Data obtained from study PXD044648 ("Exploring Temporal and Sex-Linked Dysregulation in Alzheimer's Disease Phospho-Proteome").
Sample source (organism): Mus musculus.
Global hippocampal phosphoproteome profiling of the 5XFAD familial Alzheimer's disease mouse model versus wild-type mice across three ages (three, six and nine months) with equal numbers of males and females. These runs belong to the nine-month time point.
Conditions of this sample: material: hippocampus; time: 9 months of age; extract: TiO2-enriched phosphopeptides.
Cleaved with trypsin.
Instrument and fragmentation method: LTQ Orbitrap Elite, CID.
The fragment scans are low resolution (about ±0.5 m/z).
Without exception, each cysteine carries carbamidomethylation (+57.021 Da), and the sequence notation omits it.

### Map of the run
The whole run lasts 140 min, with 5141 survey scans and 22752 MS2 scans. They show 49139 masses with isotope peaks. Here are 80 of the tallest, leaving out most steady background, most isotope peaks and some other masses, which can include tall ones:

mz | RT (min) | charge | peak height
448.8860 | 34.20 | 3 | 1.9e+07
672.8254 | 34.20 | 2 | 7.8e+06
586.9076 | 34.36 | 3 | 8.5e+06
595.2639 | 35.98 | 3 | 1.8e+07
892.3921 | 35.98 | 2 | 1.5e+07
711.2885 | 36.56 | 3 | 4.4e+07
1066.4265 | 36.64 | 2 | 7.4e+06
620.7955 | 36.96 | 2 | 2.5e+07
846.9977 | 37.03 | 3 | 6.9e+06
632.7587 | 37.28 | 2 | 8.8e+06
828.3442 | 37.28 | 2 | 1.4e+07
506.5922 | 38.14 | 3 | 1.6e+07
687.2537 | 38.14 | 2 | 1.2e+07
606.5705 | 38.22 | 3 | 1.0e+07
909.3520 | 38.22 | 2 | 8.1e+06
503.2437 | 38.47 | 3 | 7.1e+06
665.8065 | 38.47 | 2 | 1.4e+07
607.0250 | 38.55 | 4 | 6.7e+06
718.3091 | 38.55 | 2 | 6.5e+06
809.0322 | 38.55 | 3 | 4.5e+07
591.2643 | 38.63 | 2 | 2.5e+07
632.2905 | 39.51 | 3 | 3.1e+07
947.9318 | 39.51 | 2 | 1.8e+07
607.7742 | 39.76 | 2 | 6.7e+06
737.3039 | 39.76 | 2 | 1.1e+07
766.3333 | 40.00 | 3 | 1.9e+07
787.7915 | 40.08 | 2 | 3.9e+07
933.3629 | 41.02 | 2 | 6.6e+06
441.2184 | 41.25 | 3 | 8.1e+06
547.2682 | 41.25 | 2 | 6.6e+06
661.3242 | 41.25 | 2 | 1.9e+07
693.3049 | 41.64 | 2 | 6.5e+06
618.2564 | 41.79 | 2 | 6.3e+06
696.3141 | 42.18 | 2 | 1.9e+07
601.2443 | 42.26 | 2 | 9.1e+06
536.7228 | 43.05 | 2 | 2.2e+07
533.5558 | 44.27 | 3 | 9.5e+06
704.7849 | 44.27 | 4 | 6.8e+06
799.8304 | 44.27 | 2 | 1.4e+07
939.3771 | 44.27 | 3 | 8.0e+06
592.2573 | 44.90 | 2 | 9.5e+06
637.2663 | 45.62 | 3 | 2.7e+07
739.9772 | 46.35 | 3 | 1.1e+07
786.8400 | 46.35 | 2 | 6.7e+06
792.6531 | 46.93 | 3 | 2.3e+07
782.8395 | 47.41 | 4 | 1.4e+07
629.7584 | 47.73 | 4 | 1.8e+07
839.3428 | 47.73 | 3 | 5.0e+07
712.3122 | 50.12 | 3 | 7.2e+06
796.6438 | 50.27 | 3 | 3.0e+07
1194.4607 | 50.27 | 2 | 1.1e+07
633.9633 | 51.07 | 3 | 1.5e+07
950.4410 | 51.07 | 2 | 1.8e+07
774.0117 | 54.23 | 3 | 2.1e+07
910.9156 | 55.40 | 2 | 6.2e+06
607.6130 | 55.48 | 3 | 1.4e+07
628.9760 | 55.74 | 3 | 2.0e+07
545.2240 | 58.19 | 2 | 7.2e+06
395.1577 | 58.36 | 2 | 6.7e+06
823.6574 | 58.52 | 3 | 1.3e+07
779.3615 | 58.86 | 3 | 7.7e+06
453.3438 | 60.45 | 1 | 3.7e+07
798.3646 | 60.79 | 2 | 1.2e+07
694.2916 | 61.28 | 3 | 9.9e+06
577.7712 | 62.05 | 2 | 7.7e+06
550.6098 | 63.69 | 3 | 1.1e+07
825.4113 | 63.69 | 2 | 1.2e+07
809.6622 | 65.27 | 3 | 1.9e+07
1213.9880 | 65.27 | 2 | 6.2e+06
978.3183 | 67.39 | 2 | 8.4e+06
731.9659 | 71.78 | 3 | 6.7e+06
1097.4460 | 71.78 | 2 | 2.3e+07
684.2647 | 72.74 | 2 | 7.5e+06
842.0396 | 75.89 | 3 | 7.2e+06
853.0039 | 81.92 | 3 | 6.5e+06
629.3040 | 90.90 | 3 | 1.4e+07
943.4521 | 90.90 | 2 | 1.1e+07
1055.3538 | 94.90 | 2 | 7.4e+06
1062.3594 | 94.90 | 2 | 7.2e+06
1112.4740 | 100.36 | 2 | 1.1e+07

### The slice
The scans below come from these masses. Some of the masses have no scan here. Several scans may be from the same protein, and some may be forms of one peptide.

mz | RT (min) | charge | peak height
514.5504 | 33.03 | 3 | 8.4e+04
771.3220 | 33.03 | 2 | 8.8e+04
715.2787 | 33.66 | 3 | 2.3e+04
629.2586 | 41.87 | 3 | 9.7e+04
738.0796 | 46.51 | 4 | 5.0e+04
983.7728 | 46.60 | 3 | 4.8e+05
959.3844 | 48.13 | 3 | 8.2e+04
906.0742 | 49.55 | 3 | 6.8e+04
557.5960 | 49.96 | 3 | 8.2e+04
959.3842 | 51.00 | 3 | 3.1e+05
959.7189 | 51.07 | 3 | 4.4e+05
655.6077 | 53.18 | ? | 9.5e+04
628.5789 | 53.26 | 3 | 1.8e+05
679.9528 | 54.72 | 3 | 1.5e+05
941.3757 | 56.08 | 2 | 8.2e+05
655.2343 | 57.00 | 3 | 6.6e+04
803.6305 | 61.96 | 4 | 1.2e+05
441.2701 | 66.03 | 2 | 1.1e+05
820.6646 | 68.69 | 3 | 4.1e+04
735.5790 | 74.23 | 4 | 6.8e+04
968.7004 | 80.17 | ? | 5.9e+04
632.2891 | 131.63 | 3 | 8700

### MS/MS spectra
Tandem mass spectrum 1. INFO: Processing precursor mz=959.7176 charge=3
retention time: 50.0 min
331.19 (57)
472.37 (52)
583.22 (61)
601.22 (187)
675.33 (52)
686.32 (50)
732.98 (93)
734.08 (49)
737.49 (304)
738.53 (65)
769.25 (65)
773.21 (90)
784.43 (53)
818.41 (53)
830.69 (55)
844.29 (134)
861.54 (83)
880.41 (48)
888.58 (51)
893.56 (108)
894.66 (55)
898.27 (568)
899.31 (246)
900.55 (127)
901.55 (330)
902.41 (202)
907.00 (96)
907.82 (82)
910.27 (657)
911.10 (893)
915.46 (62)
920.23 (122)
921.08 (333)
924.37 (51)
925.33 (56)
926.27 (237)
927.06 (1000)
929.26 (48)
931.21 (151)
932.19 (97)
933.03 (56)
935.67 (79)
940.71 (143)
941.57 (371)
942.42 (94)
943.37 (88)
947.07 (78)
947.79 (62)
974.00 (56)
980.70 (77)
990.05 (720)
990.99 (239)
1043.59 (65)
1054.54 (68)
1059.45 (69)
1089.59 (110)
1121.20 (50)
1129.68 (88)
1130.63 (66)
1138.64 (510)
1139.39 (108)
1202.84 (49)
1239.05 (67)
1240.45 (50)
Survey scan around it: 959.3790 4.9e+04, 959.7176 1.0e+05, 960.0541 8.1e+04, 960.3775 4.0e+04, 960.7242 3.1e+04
First choice: EAAEAEPAEPSS(ph)PAAEAEGASASSTSS(ph)PK via the M+1 peak (confidence 0.30) / EAAEAEPAEPSS(ph)PAAEAEGASASSTS(ph)SPK via the M+1 peak (confidence 0.15) / EAAEAEPAEPSS(ph)PAAEAEGASASS(ph)TSSPK via the M+1 peak (confidence 0.10) / EAAEAEPAEPS(ph)SPAAEAEGASASSTSS(ph)PK via the M+1 peak (confidence 0.10)
Positional isomers that this scan does not fully resolve.
Assigned peaks (top candidate):
773.21: y7
844.29: y8
931.21: y9
1059.45: y11
941.57: y19^2+
990.05: y20^2+
1138.64: y23^2+
1202.84: y24^2+
601.22: b6
769.25: b8
1139.39: b24^2+
675.33: y7-H3PO4
583.22: b6-H2O
924.37: b20-H3PO4^2+
898.27: b9 or y18^2+
1089.59: y23-H3PO4^2+ or y22^2+
927.06: p-H3PO4^3+
932.19: y9 isotope

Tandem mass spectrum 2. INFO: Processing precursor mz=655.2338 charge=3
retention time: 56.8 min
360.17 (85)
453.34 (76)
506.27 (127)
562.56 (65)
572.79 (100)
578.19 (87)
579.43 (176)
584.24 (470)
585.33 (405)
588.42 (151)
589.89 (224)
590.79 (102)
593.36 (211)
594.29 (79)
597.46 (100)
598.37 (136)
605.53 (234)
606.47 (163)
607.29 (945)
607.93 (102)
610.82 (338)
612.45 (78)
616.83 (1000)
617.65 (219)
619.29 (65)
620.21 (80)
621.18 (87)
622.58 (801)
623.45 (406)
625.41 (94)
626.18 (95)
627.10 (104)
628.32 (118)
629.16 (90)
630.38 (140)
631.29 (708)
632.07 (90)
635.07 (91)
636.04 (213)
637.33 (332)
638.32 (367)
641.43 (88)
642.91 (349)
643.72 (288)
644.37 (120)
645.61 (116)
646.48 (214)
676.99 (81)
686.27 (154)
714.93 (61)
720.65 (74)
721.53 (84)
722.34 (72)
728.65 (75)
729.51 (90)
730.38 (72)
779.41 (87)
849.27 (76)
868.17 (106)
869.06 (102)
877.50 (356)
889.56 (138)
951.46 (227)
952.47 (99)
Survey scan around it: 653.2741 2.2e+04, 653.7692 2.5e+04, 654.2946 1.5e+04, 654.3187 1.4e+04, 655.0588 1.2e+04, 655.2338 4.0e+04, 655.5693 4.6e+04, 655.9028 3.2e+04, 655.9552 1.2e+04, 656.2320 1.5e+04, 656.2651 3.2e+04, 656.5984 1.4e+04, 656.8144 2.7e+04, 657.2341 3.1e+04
First choice: unknown

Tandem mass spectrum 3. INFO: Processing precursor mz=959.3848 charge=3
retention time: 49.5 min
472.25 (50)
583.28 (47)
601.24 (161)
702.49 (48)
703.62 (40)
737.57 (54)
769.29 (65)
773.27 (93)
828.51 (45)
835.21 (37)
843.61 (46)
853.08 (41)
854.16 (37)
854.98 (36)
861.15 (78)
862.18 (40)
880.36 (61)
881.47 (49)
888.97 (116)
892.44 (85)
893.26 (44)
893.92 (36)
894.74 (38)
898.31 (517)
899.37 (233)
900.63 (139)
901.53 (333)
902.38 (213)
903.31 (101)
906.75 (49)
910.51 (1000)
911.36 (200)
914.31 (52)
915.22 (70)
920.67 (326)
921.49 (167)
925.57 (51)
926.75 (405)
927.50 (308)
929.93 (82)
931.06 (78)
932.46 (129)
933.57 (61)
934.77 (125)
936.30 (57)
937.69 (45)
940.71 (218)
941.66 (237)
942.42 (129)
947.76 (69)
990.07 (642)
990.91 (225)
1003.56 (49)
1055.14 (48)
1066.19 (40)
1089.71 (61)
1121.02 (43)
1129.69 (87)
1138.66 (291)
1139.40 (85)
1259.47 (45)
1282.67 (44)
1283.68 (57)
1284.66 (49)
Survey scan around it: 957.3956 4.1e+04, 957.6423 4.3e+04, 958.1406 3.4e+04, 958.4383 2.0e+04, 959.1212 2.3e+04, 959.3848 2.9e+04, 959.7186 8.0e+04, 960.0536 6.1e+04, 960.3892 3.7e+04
First choice: EAAEAEPAEPSS(ph)PAAEAEGASASSTSS(ph)PK (confidence 0.45) / EAAEAEPAEPS(ph)SPAAEAEGASASSTSS(ph)PK (confidence 0.15) / EAAEAEPAEPSS(ph)PAAEAEGASASSTS(ph)SPK (confidence 0.10)
Positional isomers that this scan does not fully resolve.
Assigned peaks (top candidate):
773.27: y7
1259.47: y13
941.66: y19^2+
990.07: y20^2+
1138.66: y23^2+
472.25: b5
601.24: b6
769.29: b8
1139.40: b24^2+
914.31: y9-NH3
892.44: y19-H3PO4^2+
932.46: y19-H2O^2+
583.28: b6-H2O
880.36: b9-H2O
1003.56: b22-H3PO4^2+
888.97: b19-H3PO4^2+ or y18-H2O^2+
898.31: b9 or y18^2+
926.75: p-H3PO4^3+

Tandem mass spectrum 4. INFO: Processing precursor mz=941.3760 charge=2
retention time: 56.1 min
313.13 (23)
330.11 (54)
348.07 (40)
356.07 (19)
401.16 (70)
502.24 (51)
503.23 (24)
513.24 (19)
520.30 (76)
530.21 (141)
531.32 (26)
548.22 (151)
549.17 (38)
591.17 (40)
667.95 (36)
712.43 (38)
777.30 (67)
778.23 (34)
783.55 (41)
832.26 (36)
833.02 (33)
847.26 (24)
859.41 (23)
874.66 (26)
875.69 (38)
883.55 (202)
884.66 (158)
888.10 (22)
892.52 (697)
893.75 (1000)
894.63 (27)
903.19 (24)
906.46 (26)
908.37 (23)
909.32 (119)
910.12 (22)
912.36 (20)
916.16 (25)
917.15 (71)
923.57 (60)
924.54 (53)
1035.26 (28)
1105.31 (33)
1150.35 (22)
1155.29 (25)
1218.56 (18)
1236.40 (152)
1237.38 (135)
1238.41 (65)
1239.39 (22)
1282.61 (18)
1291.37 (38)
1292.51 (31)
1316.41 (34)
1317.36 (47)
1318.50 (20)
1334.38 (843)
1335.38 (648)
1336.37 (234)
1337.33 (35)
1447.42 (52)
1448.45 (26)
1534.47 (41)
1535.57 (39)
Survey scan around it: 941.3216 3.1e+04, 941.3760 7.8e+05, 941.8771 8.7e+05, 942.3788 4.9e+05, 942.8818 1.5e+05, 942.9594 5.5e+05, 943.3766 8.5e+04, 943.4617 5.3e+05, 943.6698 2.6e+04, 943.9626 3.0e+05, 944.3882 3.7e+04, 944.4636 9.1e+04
First choice: FAESLPSDEEGENYS(ph)K (confidence 0.80) / FAESLPSDEEGENY(ph)SK (confidence 0.15)
Positional isomers that this scan does not fully resolve.
Assigned peaks (top candidate):
591.17: y4
777.30: y6
1035.26: y8
1150.35: y9
1237.38: y10
1334.38: y11
1447.42: y12
1534.47: y13
832.26: y14^2+
348.07: b3
548.22: b5
847.26: b8
1105.31: b10
1291.37: b12
1236.40: y11-H3PO4
1316.41: y11-H2O
1317.36: y11-NH3
330.11: b3-H2O
530.21: b5-H2O
520.30: a5
892.52: p-H3PO4^2+
531.32: b5-H2O isotope
549.17: b5 isotope
778.23: y6 isotope
1238.41: y10 isotope
1292.51: b12 isotope
1318.50: y11-NH3 isotope
1335.38: y11 isotope
1448.45: y12 isotope
1535.57: y13 isotope

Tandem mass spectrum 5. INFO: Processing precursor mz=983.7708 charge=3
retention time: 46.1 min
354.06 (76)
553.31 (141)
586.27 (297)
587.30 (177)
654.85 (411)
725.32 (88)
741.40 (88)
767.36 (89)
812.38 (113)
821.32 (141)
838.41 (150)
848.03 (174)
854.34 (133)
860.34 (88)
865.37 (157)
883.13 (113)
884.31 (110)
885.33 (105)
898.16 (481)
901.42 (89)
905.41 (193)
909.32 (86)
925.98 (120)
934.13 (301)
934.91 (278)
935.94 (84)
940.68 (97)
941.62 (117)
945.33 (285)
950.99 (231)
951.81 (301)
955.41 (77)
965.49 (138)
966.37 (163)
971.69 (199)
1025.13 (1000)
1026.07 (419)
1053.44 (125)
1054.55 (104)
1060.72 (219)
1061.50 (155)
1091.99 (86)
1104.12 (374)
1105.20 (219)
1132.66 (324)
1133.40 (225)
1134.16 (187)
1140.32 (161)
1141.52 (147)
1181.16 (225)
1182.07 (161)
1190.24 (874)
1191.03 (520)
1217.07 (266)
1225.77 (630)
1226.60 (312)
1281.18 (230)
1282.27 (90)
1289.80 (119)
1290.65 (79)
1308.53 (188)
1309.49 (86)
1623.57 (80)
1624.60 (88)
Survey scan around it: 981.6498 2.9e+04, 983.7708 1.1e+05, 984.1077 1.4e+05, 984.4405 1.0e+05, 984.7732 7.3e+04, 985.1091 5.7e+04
First choice: EELQAN(deam)GSAPAADKEEPASGSAAT(ph)PAAAEK (confidence 0.90)
Assigned peaks:
586.27: y6
767.36: y7
838.41: y8
909.32: y9
1053.44: y11
1308.53: y14
654.85: y14^2+
848.03: y17^2+
1025.13: y21^2+
1060.72: y22^2+
1104.12: y23^2+
1132.66: y24^2+
1190.24: y25^2+
1225.77: y26^2+
1289.80: y27^2+
860.34: y27^3+
898.16: y28^3+
901.42: b9
1091.99: b23^2+
955.41: y11-H3PO4
1181.16: y25-H2O^2+
354.06: b3-H2O
553.31: b5-H2O
725.32: b7-H2O
1623.57: b16-H2O
1133.40: b24-H3PO4^2+
812.38: b8-H2O or b16-H2O^2+
821.32: b16^2+ or y8-NH3
905.41: y18^2+ or b18^2+
1140.32: y12 or b12
1054.55: y11 isotope
1309.49: y14 isotope

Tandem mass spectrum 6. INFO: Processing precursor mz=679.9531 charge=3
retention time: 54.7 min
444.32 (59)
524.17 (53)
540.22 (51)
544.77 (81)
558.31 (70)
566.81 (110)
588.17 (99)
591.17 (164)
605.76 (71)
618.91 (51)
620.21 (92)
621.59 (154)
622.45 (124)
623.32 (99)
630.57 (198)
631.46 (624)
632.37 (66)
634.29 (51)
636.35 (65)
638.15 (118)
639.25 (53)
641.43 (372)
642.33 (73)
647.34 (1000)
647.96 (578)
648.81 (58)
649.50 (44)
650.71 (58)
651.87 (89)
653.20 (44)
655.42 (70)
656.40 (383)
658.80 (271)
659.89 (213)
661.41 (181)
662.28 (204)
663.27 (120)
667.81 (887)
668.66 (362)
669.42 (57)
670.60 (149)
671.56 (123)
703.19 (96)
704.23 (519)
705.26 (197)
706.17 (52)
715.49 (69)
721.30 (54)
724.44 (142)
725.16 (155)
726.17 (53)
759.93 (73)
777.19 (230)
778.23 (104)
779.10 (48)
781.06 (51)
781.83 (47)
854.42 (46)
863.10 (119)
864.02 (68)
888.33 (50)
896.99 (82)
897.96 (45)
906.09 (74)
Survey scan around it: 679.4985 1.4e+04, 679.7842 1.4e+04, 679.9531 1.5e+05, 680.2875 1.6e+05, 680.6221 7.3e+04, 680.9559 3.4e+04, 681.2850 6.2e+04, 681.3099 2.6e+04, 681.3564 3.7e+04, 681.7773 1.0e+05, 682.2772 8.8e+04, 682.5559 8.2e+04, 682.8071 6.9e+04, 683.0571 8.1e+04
First choice: RFAESLPSDEEGENYS(ph)K (confidence 0.50) / RFAESLPSDEEGENY(ph)SK (confidence 0.45)
Positional isomers that this scan does not fully resolve.
Assigned peaks (top candidate):
777.19: y6
667.81: y11^2+
704.23: b6
888.33: b8
631.46: b11^2+
863.10: b15^2+
703.19: y5-NH3
566.81: b10^2+ or y9-H2O^2+
591.17: y4 or b5
724.44: y12^2+ or b13^2+
647.34: p-H3PO4^3+
705.26: b6 isotope
778.23: y6 isotope

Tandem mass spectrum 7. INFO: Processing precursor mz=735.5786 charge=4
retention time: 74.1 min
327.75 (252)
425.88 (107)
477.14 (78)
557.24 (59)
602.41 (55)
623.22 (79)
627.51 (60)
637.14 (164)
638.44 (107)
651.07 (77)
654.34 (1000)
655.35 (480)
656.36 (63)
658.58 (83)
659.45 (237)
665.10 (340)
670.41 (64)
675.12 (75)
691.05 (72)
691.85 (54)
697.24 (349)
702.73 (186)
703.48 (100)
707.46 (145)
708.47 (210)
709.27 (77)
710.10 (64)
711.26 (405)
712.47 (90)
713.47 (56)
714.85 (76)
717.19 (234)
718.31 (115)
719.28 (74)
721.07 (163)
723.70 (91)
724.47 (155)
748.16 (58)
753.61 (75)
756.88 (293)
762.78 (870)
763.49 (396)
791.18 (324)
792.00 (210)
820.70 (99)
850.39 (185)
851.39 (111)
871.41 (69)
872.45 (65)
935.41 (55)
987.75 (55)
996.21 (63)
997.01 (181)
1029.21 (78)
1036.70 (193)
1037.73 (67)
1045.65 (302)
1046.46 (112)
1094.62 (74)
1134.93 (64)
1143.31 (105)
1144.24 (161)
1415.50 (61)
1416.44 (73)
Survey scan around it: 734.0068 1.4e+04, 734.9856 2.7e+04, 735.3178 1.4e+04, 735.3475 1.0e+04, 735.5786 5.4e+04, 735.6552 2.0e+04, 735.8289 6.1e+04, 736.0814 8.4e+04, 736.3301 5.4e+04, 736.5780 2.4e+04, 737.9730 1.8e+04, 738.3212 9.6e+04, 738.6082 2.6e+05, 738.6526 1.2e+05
First choice: TYET(ph)PPPS(ph)PGLDPTFSNQPVPPDAVR (confidence 0.70) / T(ph)YETPPPS(ph)PGLDPTFSNQPVPPDAVR (confidence 0.15)
Positional isomers that this scan does not fully resolve.
Assigned peaks (top candidate):
654.34: y6
327.75: y6^2+
753.61: y7
850.39: y8
425.88: y8^2+
762.78: y14^2+
820.70: y15^2+
1415.50: b12
756.88: b13^2+
1045.65: b18^2+
477.14: b4-H3PO4
935.41: b8-H3PO4
659.45: b12-H3PO4^2+
1143.31: b21-H3PO4^2+ or b20^2+
711.26: p-H3PO4^4+
655.35: y6 isotope
851.39: y8 isotope

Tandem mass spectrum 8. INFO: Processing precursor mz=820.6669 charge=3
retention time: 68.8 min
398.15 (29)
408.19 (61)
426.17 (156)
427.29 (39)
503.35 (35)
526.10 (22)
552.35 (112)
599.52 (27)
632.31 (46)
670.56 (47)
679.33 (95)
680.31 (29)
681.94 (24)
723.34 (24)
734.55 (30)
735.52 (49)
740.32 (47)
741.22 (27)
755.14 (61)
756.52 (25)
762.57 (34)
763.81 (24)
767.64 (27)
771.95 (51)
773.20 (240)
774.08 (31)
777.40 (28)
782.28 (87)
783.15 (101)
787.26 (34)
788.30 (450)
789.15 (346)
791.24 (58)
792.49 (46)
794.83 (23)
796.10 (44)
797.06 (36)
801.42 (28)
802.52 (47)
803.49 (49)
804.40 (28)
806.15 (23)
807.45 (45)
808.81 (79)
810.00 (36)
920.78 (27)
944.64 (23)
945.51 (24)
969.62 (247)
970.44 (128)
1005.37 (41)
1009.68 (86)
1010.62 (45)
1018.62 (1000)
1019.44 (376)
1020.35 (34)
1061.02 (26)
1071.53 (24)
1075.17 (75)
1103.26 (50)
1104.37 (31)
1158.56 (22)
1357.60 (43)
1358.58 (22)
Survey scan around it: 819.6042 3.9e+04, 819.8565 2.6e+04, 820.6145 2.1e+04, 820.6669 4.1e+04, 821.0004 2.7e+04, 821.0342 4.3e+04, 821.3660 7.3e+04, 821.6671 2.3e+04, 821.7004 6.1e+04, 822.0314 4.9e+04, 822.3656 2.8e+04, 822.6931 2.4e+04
First choice: TPSDTGHSPIGFCPGS(ph)DEDFTR (confidence 0.90)
Assigned peaks:
782.28: y6
1103.26: y9
552.35: y9^2+
783.15: b8
1357.60: b13
679.33: b13^2+
426.17: y7-H3PO4^2+
1005.37: y9-H3PO4
788.30: p-H3PO4^3+
1104.37: y9 isotope
1358.58: b13 isotope

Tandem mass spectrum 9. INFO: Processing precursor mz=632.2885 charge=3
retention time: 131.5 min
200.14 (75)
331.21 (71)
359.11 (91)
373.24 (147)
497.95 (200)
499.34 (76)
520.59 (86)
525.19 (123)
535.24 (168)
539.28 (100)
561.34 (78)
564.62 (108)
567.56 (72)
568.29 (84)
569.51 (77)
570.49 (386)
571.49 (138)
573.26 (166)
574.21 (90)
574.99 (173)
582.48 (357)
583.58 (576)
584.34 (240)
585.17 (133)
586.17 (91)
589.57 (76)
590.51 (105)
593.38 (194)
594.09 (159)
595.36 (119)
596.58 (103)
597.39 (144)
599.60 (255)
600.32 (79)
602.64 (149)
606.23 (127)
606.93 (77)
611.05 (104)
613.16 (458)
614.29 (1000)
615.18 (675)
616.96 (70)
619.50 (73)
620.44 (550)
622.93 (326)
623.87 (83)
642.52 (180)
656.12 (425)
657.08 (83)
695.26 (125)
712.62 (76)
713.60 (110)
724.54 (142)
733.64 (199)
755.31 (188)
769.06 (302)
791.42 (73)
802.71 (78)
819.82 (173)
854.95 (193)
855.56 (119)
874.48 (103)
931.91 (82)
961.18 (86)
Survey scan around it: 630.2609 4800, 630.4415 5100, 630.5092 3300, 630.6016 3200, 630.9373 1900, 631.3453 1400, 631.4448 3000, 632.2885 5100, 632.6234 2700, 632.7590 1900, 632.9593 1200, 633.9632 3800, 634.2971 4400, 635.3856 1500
First choice: GEATAERPGEAAVASS(ph)PSK (confidence 0.90) / GEATAERPGEAAVAS(ph)SPSK (confidence 0.05)
Positional isomers that this scan does not fully resolve.
Assigned peaks (top candidate):
331.21: y3
497.95: y4
656.12: y6
755.31: y7
590.51: y12^2+
769.06: y15^2+
819.82: y16^2+
854.95: y17^2+
613.16: y18^3+
359.11: b4
535.24: b11^2+
620.44: b13^2+
570.49: y17^3+ or b12^2+
733.64: b16-H3PO4^2+ or y14^2+
599.60: p-H3PO4^3+
657.08: y6 isotope

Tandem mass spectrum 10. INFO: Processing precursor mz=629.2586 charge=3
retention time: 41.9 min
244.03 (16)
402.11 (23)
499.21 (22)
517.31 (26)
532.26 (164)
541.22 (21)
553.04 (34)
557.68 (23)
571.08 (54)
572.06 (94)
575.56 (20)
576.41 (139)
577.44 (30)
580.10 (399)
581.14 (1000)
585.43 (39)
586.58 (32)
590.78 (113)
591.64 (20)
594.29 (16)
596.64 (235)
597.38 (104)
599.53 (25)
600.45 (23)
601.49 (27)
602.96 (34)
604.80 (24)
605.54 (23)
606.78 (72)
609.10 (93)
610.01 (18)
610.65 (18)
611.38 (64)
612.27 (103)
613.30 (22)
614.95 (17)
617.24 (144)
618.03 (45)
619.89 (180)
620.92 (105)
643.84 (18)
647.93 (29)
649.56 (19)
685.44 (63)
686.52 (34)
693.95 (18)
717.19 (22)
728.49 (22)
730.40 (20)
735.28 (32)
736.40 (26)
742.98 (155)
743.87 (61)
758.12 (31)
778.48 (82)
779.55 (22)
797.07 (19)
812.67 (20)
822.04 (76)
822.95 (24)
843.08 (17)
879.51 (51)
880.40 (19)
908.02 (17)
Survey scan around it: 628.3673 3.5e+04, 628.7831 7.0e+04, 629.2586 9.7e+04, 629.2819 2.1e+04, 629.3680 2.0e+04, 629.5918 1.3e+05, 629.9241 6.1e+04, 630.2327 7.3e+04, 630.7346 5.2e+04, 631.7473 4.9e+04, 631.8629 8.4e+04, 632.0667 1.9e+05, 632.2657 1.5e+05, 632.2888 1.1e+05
First choice: AGDSADMSPCRS(ph)PTTPR (confidence 0.65) / AGDSADMSPCRSPTT(ph)PR (confidence 0.20) / AGDSADMSPCRSPT(ph)TPR (confidence 0.10)
Positional isomers that this scan does not fully resolve.
Assigned peaks (top candidate):
576.41: y9^2+
619.89: y10^2+
685.44: y11^2+
742.98: y12^2+
778.48: y13^2+
822.04: y14^2+
879.51: y15^2+
402.11: b5
517.31: b6
735.28: b8
499.21: b6-H2O
609.10: b12-H3PO4^2+
596.64: p-H3PO4^3+

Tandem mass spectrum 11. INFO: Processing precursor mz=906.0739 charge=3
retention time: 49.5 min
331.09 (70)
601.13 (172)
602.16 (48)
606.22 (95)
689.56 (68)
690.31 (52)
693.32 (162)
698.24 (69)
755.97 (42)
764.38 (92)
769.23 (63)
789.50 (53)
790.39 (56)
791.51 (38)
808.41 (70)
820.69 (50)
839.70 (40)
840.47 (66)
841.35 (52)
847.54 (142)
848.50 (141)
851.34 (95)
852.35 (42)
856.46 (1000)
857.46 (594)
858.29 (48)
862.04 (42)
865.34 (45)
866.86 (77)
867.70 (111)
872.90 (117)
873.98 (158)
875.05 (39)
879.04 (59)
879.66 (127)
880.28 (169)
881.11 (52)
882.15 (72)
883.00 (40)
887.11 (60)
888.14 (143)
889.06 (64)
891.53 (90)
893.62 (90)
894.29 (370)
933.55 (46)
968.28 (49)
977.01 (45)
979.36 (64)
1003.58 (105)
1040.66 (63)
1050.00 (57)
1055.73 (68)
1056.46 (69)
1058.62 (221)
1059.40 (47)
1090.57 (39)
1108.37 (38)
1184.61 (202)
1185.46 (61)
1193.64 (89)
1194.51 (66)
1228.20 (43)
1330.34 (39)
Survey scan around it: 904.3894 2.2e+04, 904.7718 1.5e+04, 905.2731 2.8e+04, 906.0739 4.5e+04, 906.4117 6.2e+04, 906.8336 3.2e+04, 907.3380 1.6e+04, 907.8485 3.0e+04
First choice: EAAEAEPAEPSSPAAEAEGASASSTSSPK (confidence 0.90)
Assigned peaks:
331.09: y3
606.22: y6
693.32: y7
764.38: y8
851.34: y9
979.36: y11
1108.37: y12
1058.62: y23^2+
601.13: b6
698.24: b7
977.01: b21^2+
1193.64: b26^2+
880.28: b9-H2O
1003.58: b22-H2O^2+
1184.61: b26-H2O^2+
602.16: b6 isotope
881.11: b9-H2O isotope

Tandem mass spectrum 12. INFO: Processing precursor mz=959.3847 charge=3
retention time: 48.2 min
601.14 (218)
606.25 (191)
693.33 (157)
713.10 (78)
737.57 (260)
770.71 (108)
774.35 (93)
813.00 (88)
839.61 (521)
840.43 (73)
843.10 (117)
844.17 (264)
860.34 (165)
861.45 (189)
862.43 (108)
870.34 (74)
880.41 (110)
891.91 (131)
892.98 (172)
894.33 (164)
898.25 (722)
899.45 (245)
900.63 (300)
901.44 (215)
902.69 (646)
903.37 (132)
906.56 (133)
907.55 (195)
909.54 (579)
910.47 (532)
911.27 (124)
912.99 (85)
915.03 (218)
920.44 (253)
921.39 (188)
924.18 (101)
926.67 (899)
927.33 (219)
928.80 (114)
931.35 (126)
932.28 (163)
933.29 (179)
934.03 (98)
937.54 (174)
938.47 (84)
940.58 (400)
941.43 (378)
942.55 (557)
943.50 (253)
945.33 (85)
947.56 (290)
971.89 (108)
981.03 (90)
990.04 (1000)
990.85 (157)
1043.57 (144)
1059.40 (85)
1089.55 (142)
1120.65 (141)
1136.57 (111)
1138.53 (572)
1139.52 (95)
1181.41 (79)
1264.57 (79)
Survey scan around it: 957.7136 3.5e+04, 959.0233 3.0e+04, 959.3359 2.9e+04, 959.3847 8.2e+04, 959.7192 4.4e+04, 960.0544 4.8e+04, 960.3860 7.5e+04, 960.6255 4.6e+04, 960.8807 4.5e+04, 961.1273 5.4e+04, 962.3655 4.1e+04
First choice: EAAEAEPAEPSS(ph)PAAEAEGAS(ph)ASSTSSPK (confidence 0.45) / EAAEAEPAEPS(ph)SPAAEAEGAS(ph)ASSTSSPK (confidence 0.15) / EAAEAEPAEPSS(ph)PAAEAEGASASSTSS(ph)PK (confidence 0.10) / EAAEAEPAEPSS(ph)PAAEAEGASAS(ph)STSSPK (confidence 0.05)
Positional isomers that this scan does not fully resolve.
Assigned peaks (top candidate):
606.25: y6
693.33: y7
931.35: y9
1059.40: y11
990.04: y20^2+
1138.53: y23^2+
601.14: b6
909.54: b18^2+
860.34: b18-H3PO4^2+
1043.57: b22-H3PO4^2+
1181.41: b25-H3PO4^2+
1264.57: b26-H2O^2+
870.34: a9
898.25: b9 or y18^2+
926.67: p-H3PO4^3+

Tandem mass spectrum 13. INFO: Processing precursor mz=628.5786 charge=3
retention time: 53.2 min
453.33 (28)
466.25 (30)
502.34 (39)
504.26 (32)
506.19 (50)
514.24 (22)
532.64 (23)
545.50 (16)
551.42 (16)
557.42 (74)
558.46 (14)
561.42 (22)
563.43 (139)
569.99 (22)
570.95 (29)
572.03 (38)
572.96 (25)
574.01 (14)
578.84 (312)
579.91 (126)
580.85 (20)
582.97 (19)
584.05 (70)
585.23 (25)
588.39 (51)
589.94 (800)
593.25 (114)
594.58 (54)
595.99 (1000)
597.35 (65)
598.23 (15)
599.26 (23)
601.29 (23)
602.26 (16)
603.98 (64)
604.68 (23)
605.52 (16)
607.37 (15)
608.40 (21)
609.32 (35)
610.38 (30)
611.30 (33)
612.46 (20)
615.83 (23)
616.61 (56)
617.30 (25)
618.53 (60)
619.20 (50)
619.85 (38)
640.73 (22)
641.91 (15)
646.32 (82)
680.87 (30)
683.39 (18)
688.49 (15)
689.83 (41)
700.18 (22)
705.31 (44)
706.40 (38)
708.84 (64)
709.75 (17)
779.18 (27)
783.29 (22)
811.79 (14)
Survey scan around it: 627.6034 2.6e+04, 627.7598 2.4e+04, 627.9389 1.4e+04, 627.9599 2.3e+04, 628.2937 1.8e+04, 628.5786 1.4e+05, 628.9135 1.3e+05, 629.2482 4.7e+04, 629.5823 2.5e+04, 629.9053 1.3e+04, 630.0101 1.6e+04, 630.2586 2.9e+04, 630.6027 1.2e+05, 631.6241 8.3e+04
First choice: THSTSSS(ph)IGS(ph)GESPFSR (confidence 0.45) / THSTSS(ph)SIGS(ph)GESPFSR (confidence 0.25) / THSTS(ph)SSIGS(ph)GESPFSR (confidence 0.10) / THS(ph)TSSSIGS(ph)GESPFSR (confidence 0.05)
Positional isomers that this scan does not fully resolve.
Assigned peaks (top candidate):
506.19: y4
593.25: y5
514.24: b5
601.29: b6
646.32: b12^2+
595.99: p-H3PO4^3+

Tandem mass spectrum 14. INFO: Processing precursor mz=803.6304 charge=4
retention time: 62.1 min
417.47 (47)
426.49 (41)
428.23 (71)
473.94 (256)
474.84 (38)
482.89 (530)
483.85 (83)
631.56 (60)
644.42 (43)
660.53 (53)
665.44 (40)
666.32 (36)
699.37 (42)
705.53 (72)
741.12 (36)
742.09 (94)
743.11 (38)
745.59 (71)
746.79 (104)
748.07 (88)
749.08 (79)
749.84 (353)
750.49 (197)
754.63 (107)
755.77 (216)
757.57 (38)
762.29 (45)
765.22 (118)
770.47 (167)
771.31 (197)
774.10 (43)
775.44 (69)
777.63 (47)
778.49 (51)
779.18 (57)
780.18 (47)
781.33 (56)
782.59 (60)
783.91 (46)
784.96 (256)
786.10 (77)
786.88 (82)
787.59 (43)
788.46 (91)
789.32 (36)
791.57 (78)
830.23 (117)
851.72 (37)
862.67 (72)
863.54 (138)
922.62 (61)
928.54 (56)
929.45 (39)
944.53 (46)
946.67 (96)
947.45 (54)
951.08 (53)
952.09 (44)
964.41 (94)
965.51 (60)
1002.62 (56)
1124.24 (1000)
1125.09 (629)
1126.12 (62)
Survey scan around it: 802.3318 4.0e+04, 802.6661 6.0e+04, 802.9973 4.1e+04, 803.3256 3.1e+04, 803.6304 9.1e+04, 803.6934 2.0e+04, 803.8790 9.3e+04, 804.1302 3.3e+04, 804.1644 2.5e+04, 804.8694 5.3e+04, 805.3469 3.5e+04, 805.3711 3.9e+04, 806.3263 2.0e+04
First choice: no peptide assigned

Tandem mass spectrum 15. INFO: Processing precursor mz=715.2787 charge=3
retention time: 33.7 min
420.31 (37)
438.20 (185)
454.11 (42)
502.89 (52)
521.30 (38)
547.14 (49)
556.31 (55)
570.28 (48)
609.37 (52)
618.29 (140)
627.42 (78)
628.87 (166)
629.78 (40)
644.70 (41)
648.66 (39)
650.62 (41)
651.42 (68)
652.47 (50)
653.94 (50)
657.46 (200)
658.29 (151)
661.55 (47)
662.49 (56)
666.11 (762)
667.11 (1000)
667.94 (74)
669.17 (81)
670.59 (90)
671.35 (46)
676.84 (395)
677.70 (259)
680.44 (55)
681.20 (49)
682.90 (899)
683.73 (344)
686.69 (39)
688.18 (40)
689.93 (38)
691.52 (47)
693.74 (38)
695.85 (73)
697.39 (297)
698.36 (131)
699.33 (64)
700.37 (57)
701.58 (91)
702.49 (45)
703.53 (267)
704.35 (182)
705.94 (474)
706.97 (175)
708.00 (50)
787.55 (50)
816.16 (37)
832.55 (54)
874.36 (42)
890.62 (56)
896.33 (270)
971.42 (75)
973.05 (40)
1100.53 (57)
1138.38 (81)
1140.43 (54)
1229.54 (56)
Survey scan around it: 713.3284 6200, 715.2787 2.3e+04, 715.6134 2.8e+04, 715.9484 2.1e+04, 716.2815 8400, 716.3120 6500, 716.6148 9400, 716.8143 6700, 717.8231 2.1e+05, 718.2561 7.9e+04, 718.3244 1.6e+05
First choice: AKDS(ph)HQQESTNNDEDMSK (confidence 0.98)
Assigned peaks:
609.37: y5
1140.43: y10
973.05: y16^2+
438.20: b7^2+
653.94: b11^2+
521.30: b5-H3PO4
682.90: p-H3PO4^3+

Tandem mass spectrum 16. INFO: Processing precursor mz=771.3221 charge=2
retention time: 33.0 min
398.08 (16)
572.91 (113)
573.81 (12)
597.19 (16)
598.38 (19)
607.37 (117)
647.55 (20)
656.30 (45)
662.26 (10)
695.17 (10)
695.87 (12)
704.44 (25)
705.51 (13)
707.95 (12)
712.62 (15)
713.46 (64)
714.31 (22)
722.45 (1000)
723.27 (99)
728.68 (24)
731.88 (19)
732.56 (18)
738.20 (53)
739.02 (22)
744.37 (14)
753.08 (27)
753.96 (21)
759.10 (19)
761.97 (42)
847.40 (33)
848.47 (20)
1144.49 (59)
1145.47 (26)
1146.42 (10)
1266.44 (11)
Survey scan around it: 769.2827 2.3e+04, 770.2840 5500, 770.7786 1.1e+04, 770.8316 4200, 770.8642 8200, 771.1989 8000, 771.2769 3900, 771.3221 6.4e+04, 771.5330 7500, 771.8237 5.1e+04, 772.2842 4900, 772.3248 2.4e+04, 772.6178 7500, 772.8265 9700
First choice: TES(ph)PAEGKEQEEK (confidence 0.90)
Assigned peaks:
662.26: y5
847.40: y7
1144.49: y10
572.91: y10^2+
656.30: y11^2+
695.17: b6
1266.44: b11
607.37: y11-H3PO4^2+
597.19: b6-H3PO4
722.45: p-H3PO4^2+
848.47: y7 isotope
1145.47: y10 isotope

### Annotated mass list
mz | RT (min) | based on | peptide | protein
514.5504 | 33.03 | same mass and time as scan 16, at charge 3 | TES(ph)PAEGKEQEEK | Matr3
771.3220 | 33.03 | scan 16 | TES(ph)PAEGKEQEEK | Matr3
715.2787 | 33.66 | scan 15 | AKDS(ph)HQQESTNNDEDMSK | Penk
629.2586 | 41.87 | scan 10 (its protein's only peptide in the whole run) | AGDSADMSPCRS(ph)PTTPR (site uncertain) | Rasgrf2 (rests on one peptide)
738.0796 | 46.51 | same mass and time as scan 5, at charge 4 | EELQAN(deam)GSAPAADKEEPASGSAAT(ph)PAAAEK | Marcks
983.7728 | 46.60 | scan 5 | EELQAN(deam)GSAPAADKEEPASGSAAT(ph)PAAAEK | Marcks
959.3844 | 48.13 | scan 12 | EAAEAEPAEPSS(ph)PAAEAEGAS(ph)ASSTSSPK (only a guess) | Marcks, if the peptide is right
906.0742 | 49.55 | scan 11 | EAAEAEPAEPSSPAAEAEGASASSTSSPK | Marcks
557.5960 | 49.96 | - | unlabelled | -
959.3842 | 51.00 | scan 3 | EAAEAEPAEPSS(ph)PAAEAEGASASSTSS(ph)PK (only a guess) | Marcks, if the peptide is right
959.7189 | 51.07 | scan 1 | EAAEAEPAEPSS(ph)PAAEAEGASASSTSS(ph)PK via the M+1 peak (only a guess) | Marcks, if the peptide is right
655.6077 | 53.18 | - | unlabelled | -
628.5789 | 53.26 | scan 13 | THSTSSS(ph)IGS(ph)GESPFSR (site uncertain) | Ndrg3
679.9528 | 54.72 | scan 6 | RFAESLPSDEEGENYS(ph)K (site uncertain) | Penk
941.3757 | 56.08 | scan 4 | FAESLPSDEEGENYS(ph)K (site uncertain) | Penk
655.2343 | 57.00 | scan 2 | unlabelled | -
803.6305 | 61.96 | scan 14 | unlabelled | -
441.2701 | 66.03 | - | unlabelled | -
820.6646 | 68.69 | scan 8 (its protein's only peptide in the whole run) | TPSDTGHSPIGFCPGS(ph)DEDFTR | Sybu (rests on one peptide)
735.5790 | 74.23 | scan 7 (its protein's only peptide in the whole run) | TYET(ph)PPPS(ph)PGLDPTFSNQPVPPDAVR (site uncertain) | Mpp2 (rests on one peptide)
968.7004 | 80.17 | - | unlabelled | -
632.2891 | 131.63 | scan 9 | GEATAERPGEAAVASS(ph)PSK (site uncertain) | Marcks

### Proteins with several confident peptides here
- Scans 4, 6 and 15: 3 peptides of Proenkephalin-A (Penk, P22005). These scans cover residues 168-185 and 237-253 of its 268 residues.
- Scans 5, 9 and 11: 3 peptides of Myristoylated alanine-rich C-kinase substrate (Marcks, P26645). These scans cover residues 12-30, 56-85 and 102-130 of its 309 residues. Scans 1, 3 and 12 may belong here too.